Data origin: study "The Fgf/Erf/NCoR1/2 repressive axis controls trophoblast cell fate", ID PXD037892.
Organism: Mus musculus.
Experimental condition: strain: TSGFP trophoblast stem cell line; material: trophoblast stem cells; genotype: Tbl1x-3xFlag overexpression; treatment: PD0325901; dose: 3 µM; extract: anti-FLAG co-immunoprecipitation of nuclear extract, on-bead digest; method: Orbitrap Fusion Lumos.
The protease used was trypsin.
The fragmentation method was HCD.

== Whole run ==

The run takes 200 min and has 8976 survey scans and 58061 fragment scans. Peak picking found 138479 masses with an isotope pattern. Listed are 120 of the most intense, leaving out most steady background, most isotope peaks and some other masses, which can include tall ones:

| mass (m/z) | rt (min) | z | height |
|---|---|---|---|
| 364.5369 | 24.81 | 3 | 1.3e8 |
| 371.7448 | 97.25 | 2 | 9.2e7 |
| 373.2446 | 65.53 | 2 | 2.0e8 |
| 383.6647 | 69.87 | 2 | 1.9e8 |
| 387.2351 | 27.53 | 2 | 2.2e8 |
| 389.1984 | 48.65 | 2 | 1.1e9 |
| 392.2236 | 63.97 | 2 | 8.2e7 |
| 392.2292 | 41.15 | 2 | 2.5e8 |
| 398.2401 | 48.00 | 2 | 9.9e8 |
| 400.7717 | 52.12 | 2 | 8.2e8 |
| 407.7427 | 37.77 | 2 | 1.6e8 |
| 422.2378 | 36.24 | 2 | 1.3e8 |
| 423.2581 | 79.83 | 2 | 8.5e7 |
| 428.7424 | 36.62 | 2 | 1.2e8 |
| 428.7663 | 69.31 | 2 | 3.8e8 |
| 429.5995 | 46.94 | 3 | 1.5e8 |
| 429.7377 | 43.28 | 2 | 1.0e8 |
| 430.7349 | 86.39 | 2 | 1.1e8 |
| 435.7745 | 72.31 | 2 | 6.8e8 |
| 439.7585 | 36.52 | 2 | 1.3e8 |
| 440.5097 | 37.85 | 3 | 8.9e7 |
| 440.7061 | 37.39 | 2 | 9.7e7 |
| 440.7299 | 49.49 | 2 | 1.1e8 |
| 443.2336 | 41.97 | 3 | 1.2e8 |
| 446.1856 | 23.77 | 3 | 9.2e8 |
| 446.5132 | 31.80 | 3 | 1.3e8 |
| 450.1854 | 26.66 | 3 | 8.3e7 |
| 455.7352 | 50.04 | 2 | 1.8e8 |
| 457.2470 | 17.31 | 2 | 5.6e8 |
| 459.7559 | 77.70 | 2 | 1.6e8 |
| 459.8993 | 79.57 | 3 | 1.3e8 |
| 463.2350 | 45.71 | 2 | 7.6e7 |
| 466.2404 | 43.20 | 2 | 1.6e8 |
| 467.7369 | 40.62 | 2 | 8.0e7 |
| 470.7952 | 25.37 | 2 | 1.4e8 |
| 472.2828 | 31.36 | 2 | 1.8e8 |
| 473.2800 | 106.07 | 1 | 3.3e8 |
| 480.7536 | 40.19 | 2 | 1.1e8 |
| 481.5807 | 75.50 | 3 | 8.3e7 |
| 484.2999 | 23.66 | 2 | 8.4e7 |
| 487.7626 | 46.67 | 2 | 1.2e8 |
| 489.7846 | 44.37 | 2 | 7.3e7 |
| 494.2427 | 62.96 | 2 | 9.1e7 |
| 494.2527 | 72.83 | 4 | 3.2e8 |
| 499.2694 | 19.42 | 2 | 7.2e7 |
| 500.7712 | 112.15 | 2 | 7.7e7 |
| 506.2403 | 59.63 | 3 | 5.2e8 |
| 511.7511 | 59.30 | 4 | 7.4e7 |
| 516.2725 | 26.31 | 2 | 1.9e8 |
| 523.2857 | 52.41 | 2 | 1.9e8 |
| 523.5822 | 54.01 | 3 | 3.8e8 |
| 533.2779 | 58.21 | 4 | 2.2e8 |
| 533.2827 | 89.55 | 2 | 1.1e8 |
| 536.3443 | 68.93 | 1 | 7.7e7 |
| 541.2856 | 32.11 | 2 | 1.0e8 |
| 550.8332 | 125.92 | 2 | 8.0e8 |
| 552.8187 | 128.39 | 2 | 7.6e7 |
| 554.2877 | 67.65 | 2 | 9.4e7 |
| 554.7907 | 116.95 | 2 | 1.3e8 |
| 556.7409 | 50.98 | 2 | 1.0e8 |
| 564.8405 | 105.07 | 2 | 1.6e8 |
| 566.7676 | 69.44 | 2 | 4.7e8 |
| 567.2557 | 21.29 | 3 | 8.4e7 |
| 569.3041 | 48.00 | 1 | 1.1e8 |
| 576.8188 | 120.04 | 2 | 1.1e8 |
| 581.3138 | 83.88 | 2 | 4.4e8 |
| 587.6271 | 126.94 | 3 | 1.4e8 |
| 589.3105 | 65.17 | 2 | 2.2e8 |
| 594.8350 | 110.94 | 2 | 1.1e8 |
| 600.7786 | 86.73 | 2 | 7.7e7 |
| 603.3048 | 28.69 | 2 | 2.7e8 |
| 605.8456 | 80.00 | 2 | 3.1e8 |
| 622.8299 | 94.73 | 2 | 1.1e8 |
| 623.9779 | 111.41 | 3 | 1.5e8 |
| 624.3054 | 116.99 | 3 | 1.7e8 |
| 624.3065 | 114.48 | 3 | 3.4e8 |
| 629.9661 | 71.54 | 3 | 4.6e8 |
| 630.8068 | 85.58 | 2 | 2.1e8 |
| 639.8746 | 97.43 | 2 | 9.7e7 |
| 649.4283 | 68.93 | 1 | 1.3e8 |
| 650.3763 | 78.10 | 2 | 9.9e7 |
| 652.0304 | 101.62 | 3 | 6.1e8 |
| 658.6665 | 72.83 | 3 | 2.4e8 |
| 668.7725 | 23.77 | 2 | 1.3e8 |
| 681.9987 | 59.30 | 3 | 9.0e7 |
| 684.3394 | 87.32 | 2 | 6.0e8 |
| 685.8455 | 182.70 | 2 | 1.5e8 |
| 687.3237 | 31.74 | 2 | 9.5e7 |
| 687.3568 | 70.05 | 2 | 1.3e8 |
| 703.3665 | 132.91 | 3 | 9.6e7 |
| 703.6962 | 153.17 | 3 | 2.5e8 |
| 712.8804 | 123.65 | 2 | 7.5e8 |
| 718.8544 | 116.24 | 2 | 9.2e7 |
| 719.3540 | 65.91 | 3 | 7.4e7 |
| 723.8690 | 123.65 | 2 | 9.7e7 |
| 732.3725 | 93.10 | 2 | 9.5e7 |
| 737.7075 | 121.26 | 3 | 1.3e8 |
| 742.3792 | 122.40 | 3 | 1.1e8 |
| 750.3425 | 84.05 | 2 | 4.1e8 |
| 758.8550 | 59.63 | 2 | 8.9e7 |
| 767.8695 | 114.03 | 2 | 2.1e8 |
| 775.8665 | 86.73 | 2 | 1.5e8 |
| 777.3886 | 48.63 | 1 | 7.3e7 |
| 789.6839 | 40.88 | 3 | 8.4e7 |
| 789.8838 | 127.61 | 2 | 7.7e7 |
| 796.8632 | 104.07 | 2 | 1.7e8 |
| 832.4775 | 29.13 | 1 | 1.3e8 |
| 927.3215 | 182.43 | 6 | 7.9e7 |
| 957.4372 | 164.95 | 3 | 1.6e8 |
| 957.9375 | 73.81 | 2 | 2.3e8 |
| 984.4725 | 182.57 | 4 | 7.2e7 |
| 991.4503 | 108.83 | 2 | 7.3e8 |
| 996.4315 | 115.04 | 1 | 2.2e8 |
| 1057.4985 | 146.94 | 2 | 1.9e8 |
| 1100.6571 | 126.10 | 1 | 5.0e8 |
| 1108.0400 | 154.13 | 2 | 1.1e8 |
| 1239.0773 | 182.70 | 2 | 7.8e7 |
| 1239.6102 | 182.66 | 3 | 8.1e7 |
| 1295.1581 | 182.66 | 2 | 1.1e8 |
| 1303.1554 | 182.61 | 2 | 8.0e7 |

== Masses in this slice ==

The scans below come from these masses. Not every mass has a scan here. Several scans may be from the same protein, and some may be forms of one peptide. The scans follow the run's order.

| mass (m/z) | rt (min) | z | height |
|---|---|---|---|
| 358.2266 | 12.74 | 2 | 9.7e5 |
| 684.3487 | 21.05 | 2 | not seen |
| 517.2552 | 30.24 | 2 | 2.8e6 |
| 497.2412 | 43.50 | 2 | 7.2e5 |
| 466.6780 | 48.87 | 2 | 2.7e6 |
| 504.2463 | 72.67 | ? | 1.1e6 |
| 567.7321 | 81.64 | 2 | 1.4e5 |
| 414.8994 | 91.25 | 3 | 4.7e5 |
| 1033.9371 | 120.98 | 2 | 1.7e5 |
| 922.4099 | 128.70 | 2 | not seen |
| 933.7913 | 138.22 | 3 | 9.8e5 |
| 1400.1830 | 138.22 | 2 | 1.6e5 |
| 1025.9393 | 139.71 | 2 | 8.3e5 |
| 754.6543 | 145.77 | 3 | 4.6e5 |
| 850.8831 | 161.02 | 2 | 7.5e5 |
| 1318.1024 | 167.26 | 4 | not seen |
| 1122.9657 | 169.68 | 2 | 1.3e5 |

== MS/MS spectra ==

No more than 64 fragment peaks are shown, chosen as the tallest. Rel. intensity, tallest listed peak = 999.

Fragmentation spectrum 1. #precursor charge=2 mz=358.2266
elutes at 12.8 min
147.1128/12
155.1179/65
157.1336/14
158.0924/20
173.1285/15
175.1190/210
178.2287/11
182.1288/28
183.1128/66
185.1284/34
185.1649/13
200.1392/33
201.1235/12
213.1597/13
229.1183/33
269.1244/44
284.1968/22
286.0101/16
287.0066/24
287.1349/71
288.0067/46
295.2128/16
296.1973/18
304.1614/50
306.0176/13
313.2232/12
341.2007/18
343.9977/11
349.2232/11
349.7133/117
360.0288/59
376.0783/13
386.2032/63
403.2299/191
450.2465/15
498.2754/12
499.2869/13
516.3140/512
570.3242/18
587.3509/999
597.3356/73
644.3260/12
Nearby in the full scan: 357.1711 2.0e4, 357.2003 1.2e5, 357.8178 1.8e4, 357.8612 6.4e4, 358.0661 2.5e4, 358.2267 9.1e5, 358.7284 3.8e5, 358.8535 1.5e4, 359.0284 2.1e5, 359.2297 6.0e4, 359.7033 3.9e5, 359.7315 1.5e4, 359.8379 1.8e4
Annotated peaks: nothing assigned
Best hit: unidentified

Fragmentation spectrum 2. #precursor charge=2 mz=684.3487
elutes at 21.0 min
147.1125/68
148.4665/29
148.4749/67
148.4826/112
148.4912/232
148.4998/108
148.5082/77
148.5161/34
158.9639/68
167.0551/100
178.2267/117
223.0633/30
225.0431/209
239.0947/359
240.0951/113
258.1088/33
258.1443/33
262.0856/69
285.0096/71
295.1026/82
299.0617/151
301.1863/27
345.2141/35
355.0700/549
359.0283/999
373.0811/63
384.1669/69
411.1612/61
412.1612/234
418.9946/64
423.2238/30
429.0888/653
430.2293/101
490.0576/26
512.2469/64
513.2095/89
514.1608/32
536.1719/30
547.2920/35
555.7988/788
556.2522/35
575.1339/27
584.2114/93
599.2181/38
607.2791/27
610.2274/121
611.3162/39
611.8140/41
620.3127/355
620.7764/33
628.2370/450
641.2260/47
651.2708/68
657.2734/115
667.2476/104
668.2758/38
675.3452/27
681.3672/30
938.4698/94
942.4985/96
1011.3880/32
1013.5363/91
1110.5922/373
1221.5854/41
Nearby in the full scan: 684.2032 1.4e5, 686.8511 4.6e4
Annotated peaks: 147.1125 y1 +K, 430.2293 y4 +PGE, 942.4985 y9, 1013.5363 y10 +A, 1110.5922 y11 +P, 555.7988 y11^2, 258.1088 b3 +GAE, 938.4698 b10, 1221.5854 b13 +PGE, 258.1443 y2-H2O, 611.3162 y12-H2O^2, 240.0951 b3-H2O, 675.3452 parent-H2O^2, 611.8140 y12-H2O^2+i
Best hit: GAEPASTRPAPGEK
Assignment confidence: 90%
From: Zinc finger and SCAN domain-containing protein 21 (Zscan21, Q07231)

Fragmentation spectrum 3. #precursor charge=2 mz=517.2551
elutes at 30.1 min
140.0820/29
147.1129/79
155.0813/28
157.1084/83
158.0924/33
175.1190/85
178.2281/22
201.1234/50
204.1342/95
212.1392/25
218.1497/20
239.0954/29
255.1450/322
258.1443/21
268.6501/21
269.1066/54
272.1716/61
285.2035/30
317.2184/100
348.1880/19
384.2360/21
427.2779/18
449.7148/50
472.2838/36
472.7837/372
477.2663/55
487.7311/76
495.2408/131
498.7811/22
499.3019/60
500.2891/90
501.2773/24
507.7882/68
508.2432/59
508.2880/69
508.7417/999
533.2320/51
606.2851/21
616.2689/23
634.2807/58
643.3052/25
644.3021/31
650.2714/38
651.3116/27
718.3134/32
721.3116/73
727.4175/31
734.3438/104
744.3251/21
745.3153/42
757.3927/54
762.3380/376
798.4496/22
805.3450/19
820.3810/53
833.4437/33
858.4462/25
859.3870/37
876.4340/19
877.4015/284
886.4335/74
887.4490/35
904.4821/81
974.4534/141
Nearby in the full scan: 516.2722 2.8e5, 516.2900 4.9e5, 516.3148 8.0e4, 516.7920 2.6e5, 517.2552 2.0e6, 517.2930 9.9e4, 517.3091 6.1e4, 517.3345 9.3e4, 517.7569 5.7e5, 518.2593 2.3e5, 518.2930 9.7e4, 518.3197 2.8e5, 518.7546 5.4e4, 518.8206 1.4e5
Annotated peaks: 175.1190 y1 +R, 272.1716 y2 +P, 501.2773 y4 +TQ, 650.2714 y5 +C(mmts), 721.3116 y6 +A, 820.3810 y7 +V, 877.4015 y8 +G, 384.2360 b4, 533.2320 b5 +C(mmts), 634.2807 b6 +T, 762.3380 b7 +Q, 859.3870 b8 +P, 157.1084 y1-H2O, 158.0924 y1-NH3, 255.1450 y2-NH3, 616.2689 b6-H2O, 744.3251 b7-H2O, 745.3153 b7-NH3, 285.2035 a3, 606.2851 a6, 734.3438 a7, 508.7417 parent-NH3^2
Best hit: RGVAC(mmts)TQPR
Assignment confidence: 99%
From: ATP-dependent RNA helicase DHX15 (Dhx15, O35286)

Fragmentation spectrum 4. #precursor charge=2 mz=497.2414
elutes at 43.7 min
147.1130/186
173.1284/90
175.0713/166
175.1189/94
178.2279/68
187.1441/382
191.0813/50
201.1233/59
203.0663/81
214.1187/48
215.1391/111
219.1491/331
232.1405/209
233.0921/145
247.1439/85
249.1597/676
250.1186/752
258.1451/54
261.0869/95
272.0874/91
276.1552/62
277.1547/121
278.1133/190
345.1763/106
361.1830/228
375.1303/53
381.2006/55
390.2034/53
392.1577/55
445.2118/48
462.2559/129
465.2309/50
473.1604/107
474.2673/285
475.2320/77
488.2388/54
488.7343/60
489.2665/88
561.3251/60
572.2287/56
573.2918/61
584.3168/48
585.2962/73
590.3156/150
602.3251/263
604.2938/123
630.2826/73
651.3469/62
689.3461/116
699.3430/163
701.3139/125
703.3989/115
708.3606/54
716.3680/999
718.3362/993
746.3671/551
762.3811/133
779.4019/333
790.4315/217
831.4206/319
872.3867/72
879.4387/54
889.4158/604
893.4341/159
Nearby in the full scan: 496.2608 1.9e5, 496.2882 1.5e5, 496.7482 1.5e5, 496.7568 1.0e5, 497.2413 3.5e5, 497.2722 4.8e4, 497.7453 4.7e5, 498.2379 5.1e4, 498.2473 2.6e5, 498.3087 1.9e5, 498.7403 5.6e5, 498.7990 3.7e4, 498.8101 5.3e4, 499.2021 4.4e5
Annotated peaks: 175.1189 y1 +R, 232.1405 y2 +G, 361.1830 y3 +E, 474.2673 y4 +L, 602.3251 y5 +Q, 716.3680 y6 +N, 879.4387 y7 +Y, 278.1133 b2 +NY, 392.1577 b3 +N, 584.3168 y5-H2O, 585.2962 y5-NH3, 699.3430 y6-NH3, 261.0869 b2-NH3, 375.1303 b3-NH3, 250.1186 a2, 488.2388 parent-H2O^2
Best hit: NYNQLEGR
Assignment confidence: 99%
From: Isoform 2 of Spectrin beta chain, non-erythrocytic 1 (Sptbn1, Q62261-2)

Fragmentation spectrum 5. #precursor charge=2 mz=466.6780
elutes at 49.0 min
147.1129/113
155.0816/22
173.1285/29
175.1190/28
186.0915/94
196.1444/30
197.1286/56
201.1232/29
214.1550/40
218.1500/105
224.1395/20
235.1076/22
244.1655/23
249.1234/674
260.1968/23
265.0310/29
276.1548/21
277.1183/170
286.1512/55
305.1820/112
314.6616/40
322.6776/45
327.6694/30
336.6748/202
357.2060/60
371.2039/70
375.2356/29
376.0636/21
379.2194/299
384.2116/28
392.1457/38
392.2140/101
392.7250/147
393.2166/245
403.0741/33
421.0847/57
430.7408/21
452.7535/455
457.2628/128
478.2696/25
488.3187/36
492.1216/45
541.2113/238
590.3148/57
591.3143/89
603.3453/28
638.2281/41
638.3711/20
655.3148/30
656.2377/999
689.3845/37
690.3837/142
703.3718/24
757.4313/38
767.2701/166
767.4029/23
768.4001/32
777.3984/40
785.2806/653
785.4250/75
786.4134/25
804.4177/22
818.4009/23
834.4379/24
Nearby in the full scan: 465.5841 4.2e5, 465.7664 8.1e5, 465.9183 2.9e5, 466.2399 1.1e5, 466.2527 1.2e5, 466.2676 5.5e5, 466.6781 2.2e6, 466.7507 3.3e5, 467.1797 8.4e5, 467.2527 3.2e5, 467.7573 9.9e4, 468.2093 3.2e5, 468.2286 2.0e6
Annotated peaks: 147.1129 y1 +K, 218.1500 y2 +A, 305.1820 y3 +S, 392.2140 y4 +S, 541.2113 y5 +C(mmts), 656.2377 y6 +D, 785.2806 y7 +E, 277.1183 b2 +FE, 392.1457 b3 +D, 201.1232 y2-NH3, 638.2281 y6-H2O, 767.2701 y7-H2O, 249.1234 a2, 265.0310 int. DC(mmts)
Best hit: FEDC(mmts)SSAK
Assignment confidence: 99%
From: ATP-dependent RNA helicase DHX15 (Dhx15, O35286)

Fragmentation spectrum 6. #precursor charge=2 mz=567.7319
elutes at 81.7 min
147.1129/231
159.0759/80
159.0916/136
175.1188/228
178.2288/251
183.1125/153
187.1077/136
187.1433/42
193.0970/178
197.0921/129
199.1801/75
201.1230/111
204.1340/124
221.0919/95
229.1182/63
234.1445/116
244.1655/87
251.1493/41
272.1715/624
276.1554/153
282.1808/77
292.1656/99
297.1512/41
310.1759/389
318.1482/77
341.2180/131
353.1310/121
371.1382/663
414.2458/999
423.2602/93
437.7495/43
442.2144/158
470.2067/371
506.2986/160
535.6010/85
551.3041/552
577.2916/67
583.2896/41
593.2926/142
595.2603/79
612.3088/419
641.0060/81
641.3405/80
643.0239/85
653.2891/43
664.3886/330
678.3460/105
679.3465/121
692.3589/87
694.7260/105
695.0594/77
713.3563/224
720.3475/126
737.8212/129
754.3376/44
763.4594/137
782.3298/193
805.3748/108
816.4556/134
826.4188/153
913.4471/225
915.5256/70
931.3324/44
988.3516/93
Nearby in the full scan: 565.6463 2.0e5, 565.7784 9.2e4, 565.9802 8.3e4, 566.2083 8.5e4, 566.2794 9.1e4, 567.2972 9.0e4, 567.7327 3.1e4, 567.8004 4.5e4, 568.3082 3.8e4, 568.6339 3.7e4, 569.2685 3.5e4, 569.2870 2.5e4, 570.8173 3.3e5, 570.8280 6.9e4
Annotated peaks: 147.1129 y1 +K, 204.1340 y2 +G, 353.1310 y3 +C(mmts), 653.2891 b5, 782.3298 b6 +E, 931.3324 b7 +C(mmts), 988.3516 b8 +G, 187.1077 y2-NH3, 754.3376 a6
Best hit: RYIC(mmts)AEC(mmts)GK
Assignment confidence: 90%
From: Zinc finger and SCAN domain-containing protein 21 (Zscan21, Q07231)

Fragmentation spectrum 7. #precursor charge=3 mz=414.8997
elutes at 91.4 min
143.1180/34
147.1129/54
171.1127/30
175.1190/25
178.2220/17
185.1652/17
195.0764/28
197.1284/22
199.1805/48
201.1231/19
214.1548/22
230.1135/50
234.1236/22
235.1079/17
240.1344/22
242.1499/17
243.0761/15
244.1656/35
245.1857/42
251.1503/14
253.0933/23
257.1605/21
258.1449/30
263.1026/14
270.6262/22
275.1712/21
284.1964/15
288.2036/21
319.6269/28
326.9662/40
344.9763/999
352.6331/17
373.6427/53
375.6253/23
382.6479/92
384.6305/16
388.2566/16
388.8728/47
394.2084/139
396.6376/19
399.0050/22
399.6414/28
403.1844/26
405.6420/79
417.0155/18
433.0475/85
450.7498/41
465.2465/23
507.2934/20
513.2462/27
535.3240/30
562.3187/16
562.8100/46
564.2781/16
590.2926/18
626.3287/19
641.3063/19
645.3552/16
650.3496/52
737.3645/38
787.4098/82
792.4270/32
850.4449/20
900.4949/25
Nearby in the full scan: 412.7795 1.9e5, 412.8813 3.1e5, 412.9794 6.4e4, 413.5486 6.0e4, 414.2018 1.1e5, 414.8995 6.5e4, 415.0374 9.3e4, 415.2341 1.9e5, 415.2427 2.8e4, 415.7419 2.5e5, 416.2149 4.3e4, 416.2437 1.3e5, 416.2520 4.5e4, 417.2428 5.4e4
Annotated peaks: 147.1129 y1 +K, 275.1712 y2 +Q, 388.2566 y3 +L, 535.3240 y4 +F, 650.3496 y5 +D, 787.4098 y6 +H, 394.2084 y6^2, 900.4949 y7 +I, 450.7498 y7^2, 507.2934 y8^2 +I, 230.1135 b2 +TQ, 257.1605 y2-H2O, 258.1449 y2-NH3, 562.3187 y9-H2O^2, 562.8100 y9-NH3^2, 513.2462 int. IHDF
Best hit: TQIIHDFLQK
Assignment confidence: 99%
From: DNA ligase 3 (Lig3, P97386)

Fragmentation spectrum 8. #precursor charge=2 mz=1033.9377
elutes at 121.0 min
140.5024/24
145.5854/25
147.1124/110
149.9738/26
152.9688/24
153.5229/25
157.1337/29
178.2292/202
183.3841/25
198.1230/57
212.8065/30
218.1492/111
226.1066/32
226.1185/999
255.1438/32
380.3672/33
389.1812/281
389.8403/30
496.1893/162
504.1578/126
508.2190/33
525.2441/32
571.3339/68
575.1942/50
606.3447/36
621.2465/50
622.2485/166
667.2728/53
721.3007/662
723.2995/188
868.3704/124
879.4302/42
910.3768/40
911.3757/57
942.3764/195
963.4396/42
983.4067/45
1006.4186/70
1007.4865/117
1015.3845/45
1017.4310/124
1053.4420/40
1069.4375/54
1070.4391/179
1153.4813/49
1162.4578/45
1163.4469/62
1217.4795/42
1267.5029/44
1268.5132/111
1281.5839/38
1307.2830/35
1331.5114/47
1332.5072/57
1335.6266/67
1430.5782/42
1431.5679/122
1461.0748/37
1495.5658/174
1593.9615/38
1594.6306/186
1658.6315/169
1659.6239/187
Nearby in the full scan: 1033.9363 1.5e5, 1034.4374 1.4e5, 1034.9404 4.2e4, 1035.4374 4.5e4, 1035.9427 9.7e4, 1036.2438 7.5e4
Annotated peaks: 147.1124 y1 +K, 218.1492 y2 +A, 496.1893 y4 +C(mmts)E, 721.3007 y6 +PQ, 868.3704 y7 +F, 1069.4375 y9 +SN, 1331.5114 y11 +DM(ox), 1267.5029 y11-CH4SO, 1430.5782 y12-CH4SO, 157.1337 a2, 389.1812 int. PQY, 504.1578 int. PQC(mmts)E, 575.1942 int. PQC(mmts)EA, 667.2728 int. PQYYD, 1332.5072 y11+i
Best hit: IAPQYYDM(ox)SNFPQC(mmts)EAK
Assignment confidence: 90%
From: ATP-dependent RNA helicase DHX15 (Dhx15, O35286)

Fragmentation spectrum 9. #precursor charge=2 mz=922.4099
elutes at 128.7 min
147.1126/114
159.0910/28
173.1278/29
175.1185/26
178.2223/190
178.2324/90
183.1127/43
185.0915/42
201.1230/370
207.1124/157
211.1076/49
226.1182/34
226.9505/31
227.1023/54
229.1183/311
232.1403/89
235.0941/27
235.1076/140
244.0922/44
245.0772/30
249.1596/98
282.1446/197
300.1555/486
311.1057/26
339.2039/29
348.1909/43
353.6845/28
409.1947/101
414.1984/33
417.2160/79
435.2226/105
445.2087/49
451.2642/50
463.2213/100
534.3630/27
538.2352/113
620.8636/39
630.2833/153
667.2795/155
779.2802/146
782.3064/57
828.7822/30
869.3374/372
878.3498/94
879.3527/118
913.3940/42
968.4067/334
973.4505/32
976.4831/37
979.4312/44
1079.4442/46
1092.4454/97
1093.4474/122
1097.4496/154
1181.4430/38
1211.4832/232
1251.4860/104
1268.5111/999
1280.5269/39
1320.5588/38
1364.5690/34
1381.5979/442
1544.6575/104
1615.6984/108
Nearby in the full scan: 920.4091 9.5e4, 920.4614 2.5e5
Annotated peaks: 147.1126 y1 +K, 409.1947 y3 +C(mmts)L, 538.2352 y4 +E, 667.2795 y5 +E, 782.3064 y6 +D, 869.3374 y7 +S, 968.4067 y8 +V, 1097.4496 y9 +E, 1211.4832 y10 +N, 1268.5111 y11 +G, 1381.5979 y12 +L, 1544.6575 y13 +Y, 1615.6984 y14 +A, 229.1183 b2 +EV, 300.1555 b3 +A, 463.2213 b4 +Y, 1079.4442 y9-H2O, 1251.4860 y11-NH3, 1364.5690 y12-NH3, 211.1076 b2-H2O, 282.1446 b3-H2O, 445.2087 b4-H2O, 201.1230 a2, 435.2226 a4, 207.1124 int. AY-CO, 235.1076 int. AY, 244.0922 int. NE, 245.0772 int. DE, 348.1909 int. AYL, 414.1984 int. LGNE
Best hit: EVAYLGNEVSDEEC(mmts)LK
Assignment confidence: 99%
From: N-acylneuraminate cytidylyltransferase (Cmas, Q99KK2)

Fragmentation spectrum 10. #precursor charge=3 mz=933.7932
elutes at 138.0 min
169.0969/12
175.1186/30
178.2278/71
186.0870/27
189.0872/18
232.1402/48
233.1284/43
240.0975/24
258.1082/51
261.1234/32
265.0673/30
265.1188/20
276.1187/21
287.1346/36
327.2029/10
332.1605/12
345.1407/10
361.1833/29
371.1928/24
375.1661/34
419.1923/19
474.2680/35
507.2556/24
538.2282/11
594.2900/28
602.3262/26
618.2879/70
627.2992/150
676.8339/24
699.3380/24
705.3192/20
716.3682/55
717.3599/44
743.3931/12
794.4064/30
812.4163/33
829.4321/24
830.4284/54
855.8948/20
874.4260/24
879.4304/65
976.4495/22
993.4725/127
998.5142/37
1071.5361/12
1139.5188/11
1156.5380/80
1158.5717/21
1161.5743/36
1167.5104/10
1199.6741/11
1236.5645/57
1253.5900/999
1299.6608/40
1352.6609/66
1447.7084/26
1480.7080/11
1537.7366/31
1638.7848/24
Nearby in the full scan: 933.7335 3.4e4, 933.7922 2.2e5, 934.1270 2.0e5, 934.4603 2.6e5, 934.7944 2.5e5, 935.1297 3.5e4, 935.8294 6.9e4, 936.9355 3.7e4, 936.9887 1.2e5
Against scan 4, the neutral mass is about 1805.89 Da heavier. The peaks in common include scan 4's y1, y2, y3, y4, y5, y6 and y7.
Annotated peaks: 175.1186 y1 +R, 232.1402 y2 +G, 361.1833 y3 +E, 474.2680 y4 +L, 602.3262 y5 +Q, 716.3682 y6 +N, 879.4304 y7 +Y, 993.4725 y8 +N, 1156.5380 y9 +Y, 1253.5900 y10 +P, 627.2992 y10^2, 1352.6609 y11 +V, 676.8339 y11^2, 1480.7080 y12 +Q, 1537.7366 y13 +G, 1638.7848 y14 +T, 189.0872 b2 +TS, 276.1187 b3 +S, 743.3931 b8, 830.4284 b9 +S, 998.5142 b11 +PA, 1161.5743 b12 +Y, 1447.7084 b15 +TGQ, 699.3380 y6-NH3, 976.4495 y8-NH3, 1139.5188 y9-NH3, 1236.5645 y10-NH3, 618.2879 y10-H2O^2, 258.1082 b3-H2O, 371.1928 b4-H2O, 812.4163 b9-H2O, 169.0969 int. PA, 186.0870 int. GQ, 233.1284 int. PY-CO, 261.1234 int. PY, 265.1188 int. YT, 287.1346 int. TGQ, 332.1605 int. PAY, 375.1661 int. PYN, 419.1923 int. SPAY, 538.2282 int. PYNY
Best hit: TSSISGPLSPAYTGQVPYNYNQLEGR
Assignment confidence: 99%
From: Isoform 2 of Spectrin beta chain, non-erythrocytic 1 (Sptbn1, Q62261-2)

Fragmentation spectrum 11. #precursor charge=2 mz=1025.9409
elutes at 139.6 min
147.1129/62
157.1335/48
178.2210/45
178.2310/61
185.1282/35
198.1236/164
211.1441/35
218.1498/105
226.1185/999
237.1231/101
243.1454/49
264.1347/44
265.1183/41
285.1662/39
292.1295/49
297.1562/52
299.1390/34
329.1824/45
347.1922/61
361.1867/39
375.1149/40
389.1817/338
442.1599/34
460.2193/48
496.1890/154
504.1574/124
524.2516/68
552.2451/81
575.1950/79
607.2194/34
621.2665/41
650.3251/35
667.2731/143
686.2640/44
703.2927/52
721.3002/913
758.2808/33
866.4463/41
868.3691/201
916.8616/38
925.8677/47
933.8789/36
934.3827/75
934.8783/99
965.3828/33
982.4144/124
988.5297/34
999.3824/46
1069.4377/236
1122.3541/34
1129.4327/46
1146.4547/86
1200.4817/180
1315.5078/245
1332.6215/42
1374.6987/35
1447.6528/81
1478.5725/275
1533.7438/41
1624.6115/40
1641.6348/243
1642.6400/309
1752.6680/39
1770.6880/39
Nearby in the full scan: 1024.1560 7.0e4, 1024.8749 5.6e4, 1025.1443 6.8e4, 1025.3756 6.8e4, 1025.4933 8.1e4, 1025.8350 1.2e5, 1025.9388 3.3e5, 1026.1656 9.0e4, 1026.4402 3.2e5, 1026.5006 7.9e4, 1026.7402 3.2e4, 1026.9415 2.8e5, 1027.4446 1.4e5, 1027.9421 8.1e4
Compared with scan 8, the neutral mass is about 15.99 Da lighter. Shared peaks include that scan's y1, y2, y4, y6, y7 and y9. Moved by the same mass: scan 8's y11 to 1315.5078.
Annotated peaks: 147.1129 y1 +K, 218.1498 y2 +A, 347.1922 y3 +E, 496.1890 y4 +C(mmts), 721.3002 y6 +PQ, 868.3691 y7 +F, 1069.4377 y9 +SN, 1200.4817 y10 +M, 1315.5078 y11 +D, 1478.5725 y12 +Y, 1641.6348 y13 +Y, 933.8789 y15^2 +PQ, 185.1282 b2 +IA, 329.1824 y3-H2O, 607.2194 y5-NH3, 703.2927 y6-H2O, 965.3828 y8-NH3, 1624.6115 y13-NH3, 1752.6680 y14-NH3, 157.1335 a2, 198.1236 int. PQ-CO, 226.1185 int. PQ, 264.1347 int. QY-CO, 292.1295 int. QY, 297.1562 int. APQ, 375.1149 int. PQC(mmts), 389.1817 int. PQY, 442.1599 int. YYD, 460.2193 int. APQY, 504.1574 int. PQC(mmts)E, 552.2451 int. PQYY, 575.1950 int. PQC(mmts)EA, 667.2731 int. PQYYD, 934.3827 y15^2+i, 934.8783 y15^2+2i, 1642.6400 y13+i
Best hit: IAPQYYDMSNFPQC(mmts)EAK
Assignment confidence: 99%
From: ATP-dependent RNA helicase DHX15 (Dhx15, O35286)

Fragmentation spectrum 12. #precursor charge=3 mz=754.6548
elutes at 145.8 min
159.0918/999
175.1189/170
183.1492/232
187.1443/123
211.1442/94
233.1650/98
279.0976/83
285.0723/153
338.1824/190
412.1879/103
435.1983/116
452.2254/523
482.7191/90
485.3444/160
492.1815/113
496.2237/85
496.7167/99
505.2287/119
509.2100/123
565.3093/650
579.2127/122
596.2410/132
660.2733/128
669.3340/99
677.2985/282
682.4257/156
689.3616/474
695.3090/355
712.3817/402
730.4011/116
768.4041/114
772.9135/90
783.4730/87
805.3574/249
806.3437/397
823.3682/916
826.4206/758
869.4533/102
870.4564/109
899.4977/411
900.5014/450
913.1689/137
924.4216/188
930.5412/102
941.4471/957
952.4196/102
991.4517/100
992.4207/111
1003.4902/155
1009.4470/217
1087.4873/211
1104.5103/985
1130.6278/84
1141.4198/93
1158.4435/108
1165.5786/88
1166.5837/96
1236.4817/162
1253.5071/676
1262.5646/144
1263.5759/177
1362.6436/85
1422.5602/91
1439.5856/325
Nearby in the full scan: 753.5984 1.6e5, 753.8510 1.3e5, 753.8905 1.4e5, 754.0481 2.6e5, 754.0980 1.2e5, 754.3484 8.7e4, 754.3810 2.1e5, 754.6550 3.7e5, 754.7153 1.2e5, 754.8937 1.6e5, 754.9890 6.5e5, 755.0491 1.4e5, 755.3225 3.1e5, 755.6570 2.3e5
Annotated peaks: 175.1189 y1 +R, 338.1824 y2 +Y, 452.2254 y3 +N, 565.3093 y4 +I, 712.3817 y5 +F, 826.4206 y6 +N, 941.4471 y7 +D, 1104.5103 y8 +Y, 1253.5071 y9 +C(mmts), 1439.5856 y10 +W, 509.2100 b4, 596.2410 b5 +S, 695.3090 b6 +V, 823.3682 b7 +Q, 412.1879 b7^2, 1009.4470 b8 +W, 505.2287 b8^2, 1158.4435 b9 +C(mmts), 435.1983 y3-NH3, 924.4216 y7-NH3, 1087.4873 y8-NH3, 1236.4817 y9-NH3, 1422.5602 y10-NH3, 492.1815 b4-NH3, 579.2127 b5-NH3, 677.2985 b6-H2O, 805.3574 b7-H2O, 806.3437 b7-NH3, 992.4207 b8-NH3, 496.2237 b8-H2O^2, 496.7167 b8-NH3^2, 1141.4198 b9-NH3, 279.0976 int. YD, 159.0918 W immonium
Best hit: QNHESVQWC(mmts)YDNFINYR
Assignment confidence: 99%
From: ATP-dependent RNA helicase DHX15 (Dhx15, O35286)
Looks chimeric with: GFHVVEVTYDDVPIPNSPFK (3+), giving 669.3340 b6, 689.3616 y6, 768.4041 b7, 869.4533 b8, 899.4977 y8, 1262.5646 b11

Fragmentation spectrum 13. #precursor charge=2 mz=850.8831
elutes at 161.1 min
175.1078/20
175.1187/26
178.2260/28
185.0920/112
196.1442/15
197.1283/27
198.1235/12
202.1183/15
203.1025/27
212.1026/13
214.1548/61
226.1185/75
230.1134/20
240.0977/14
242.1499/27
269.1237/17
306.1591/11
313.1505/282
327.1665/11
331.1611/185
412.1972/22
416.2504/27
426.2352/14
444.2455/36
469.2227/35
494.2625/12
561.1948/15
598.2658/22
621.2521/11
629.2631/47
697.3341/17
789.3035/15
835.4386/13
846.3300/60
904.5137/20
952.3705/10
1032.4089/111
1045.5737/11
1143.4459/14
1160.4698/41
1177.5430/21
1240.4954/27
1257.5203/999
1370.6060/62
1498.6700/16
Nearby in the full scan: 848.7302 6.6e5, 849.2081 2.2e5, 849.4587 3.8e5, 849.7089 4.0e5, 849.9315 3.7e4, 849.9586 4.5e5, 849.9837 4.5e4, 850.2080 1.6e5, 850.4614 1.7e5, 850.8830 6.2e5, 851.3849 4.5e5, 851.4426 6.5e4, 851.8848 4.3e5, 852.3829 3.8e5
Annotated peaks: 175.1187 y1 +R, 306.1591 y2 +M, 469.2227 y3 +Y, 598.2658 y4 +E, 697.3341 y5 +V, 846.3300 y6 +C(mmts), 1032.4089 y7 +W, 1160.4698 y8 +Q, 1257.5203 y9 +P, 629.2631 y9^2, 1370.6060 y10 +I, 1498.6700 y11 +Q, 203.1025 b2 +TT, 331.1611 b3 +Q, 444.2455 b4 +I, 1143.4459 y8-NH3, 1240.4954 y9-NH3, 185.0920 b2-H2O, 313.1505 b3-H2O, 426.2352 b4-H2O, 175.1078 a2, 416.2504 a4, 198.1235 int. PQ-CO, 202.1183 int. TQ-CO, 212.1026 int. TQ-H2O, 214.1548 int. QI-CO, 226.1185 int. PQ, 230.1134 int. TQ, 242.1499 int. QI, 412.1972 int. PQW, 561.1948 int. PQWC(mmts), 789.3035 int. PQWC(mmts)VE
Best hit: TTQIPQWC(mmts)VEYMR
Assignment confidence: 99%
From: ATP-dependent RNA helicase DHX15 (Dhx15, O35286)

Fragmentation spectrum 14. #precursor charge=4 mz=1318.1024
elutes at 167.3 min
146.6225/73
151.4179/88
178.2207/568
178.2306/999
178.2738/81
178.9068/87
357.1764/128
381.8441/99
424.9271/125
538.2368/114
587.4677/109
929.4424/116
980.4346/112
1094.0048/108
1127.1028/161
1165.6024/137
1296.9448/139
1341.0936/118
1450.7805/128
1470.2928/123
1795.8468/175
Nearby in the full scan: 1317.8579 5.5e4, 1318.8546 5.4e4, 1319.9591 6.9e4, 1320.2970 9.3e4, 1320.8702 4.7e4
Annotated peaks: nothing assigned
Best hit: not identified

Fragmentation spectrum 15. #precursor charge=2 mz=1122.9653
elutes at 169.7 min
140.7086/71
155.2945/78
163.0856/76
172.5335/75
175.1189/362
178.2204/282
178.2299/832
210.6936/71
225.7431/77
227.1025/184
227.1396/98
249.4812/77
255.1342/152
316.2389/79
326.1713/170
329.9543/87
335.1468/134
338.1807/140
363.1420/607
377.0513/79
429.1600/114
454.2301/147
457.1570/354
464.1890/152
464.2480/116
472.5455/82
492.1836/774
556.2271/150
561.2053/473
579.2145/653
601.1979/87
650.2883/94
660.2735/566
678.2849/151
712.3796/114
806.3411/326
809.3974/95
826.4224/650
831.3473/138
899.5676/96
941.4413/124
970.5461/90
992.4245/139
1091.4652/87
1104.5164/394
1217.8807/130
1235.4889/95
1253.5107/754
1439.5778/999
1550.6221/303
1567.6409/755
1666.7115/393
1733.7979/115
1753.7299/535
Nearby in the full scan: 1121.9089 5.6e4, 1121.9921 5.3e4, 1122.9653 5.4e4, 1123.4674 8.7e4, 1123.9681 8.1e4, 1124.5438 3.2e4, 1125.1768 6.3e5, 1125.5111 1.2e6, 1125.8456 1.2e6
Relative to scan 12, the neutral mass is about 17.03 Da lighter. The peaks in common include that scan's y1, y2, y5, y6, y7, y8, y9 and y10. Shifted by that mass: scan 12's b4 to 492.1836, b5 to 579.2145, b6 to 678.2849, b7 to 806.3411, b8 to 992.4245.
Annotated peaks: 175.1189 y1 +R, 338.1807 y2 +Y, 712.3796 y5 +FIN, 826.4224 y6 +N, 941.4413 y7 +D, 1104.5164 y8 +Y, 1253.5107 y9 +C(mmts), 1439.5778 y10 +W, 1567.6409 y11 +Q, 1666.7115 y12 +V, 1753.7299 y13 +S, 363.1420 b3 +(pyro)-QNH, 492.1836 b4 +E, 579.2145 b5 +S, 678.2849 b6 +V, 806.3411 b7 +Q, 992.4245 b8 +W, 809.3974 y6-NH3, 1235.4889 y9-H2O, 1550.6221 y11-NH3, 561.2053 b5-H2O, 660.2735 b6-H2O, 335.1468 a3, 464.1890 a4, 650.2883 a6
Best hit: (pyro)-QNHESVQWC(mmts)YDNFINYR
Assignment confidence: 99%
From: ATP-dependent RNA helicase DHX15 (Dhx15, O35286)

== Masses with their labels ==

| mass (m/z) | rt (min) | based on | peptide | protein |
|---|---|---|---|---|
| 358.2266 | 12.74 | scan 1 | no label | - |
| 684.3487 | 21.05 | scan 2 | GAEPASTRPAPGEK | Zscan21 |
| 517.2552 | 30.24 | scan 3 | RGVAC(mmts)TQPR | Dhx15 |
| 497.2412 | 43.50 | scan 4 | NYNQLEGR | Sptbn1 |
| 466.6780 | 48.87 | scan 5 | FEDC(mmts)SSAK | Dhx15 |
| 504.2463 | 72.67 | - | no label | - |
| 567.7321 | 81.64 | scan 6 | RYIC(mmts)AEC(mmts)GK | Zscan21 |
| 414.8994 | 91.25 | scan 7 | TQIIHDFLQK | Lig3 |
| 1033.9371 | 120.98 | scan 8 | IAPQYYDM(ox)SNFPQC(mmts)EAK | Dhx15 |
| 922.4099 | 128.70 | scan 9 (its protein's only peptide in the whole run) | EVAYLGNEVSDEEC(mmts)LK | Cmas (rests on one peptide) |
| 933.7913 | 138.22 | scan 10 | TSSISGPLSPAYTGQVPYNYNQLEGR | Sptbn1 |
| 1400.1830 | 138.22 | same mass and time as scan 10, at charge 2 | TSSISGPLSPAYTGQVPYNYNQLEGR | Sptbn1 |
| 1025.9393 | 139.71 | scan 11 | IAPQYYDMSNFPQC(mmts)EAK | Dhx15 |
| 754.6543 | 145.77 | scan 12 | QNHESVQWC(mmts)YDNFINYR | Dhx15 |
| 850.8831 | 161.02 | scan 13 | TTQIPQWC(mmts)VEYMR | Dhx15 |
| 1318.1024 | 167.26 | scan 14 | no label | - |
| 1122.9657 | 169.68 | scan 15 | (pyro)-QNHESVQWC(mmts)YDNFINYR | Dhx15 |

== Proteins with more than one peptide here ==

- Scans 2 and 6: 2 peptides of Zinc finger and SCAN domain-containing protein 21 (Zscan21, Q07231). These scans cover residues 344-366 of its 555 residues.
- Scans 3, 5, 8, 11, 12, 13 and 15: 5 peptides of ATP-dependent RNA helicase DHX15 (Dhx15, O35286). These scans cover residues 167-179, 186-194, 223-230, 636-652 and 761-777 of its 795 residues.
- Scans 4 and 10: 2 peptides of Isoform 2 of Spectrin beta chain, non-erythrocytic 1 (Sptbn1, Q62261-2). These scans cover residues 6-31 of its 2154 residues.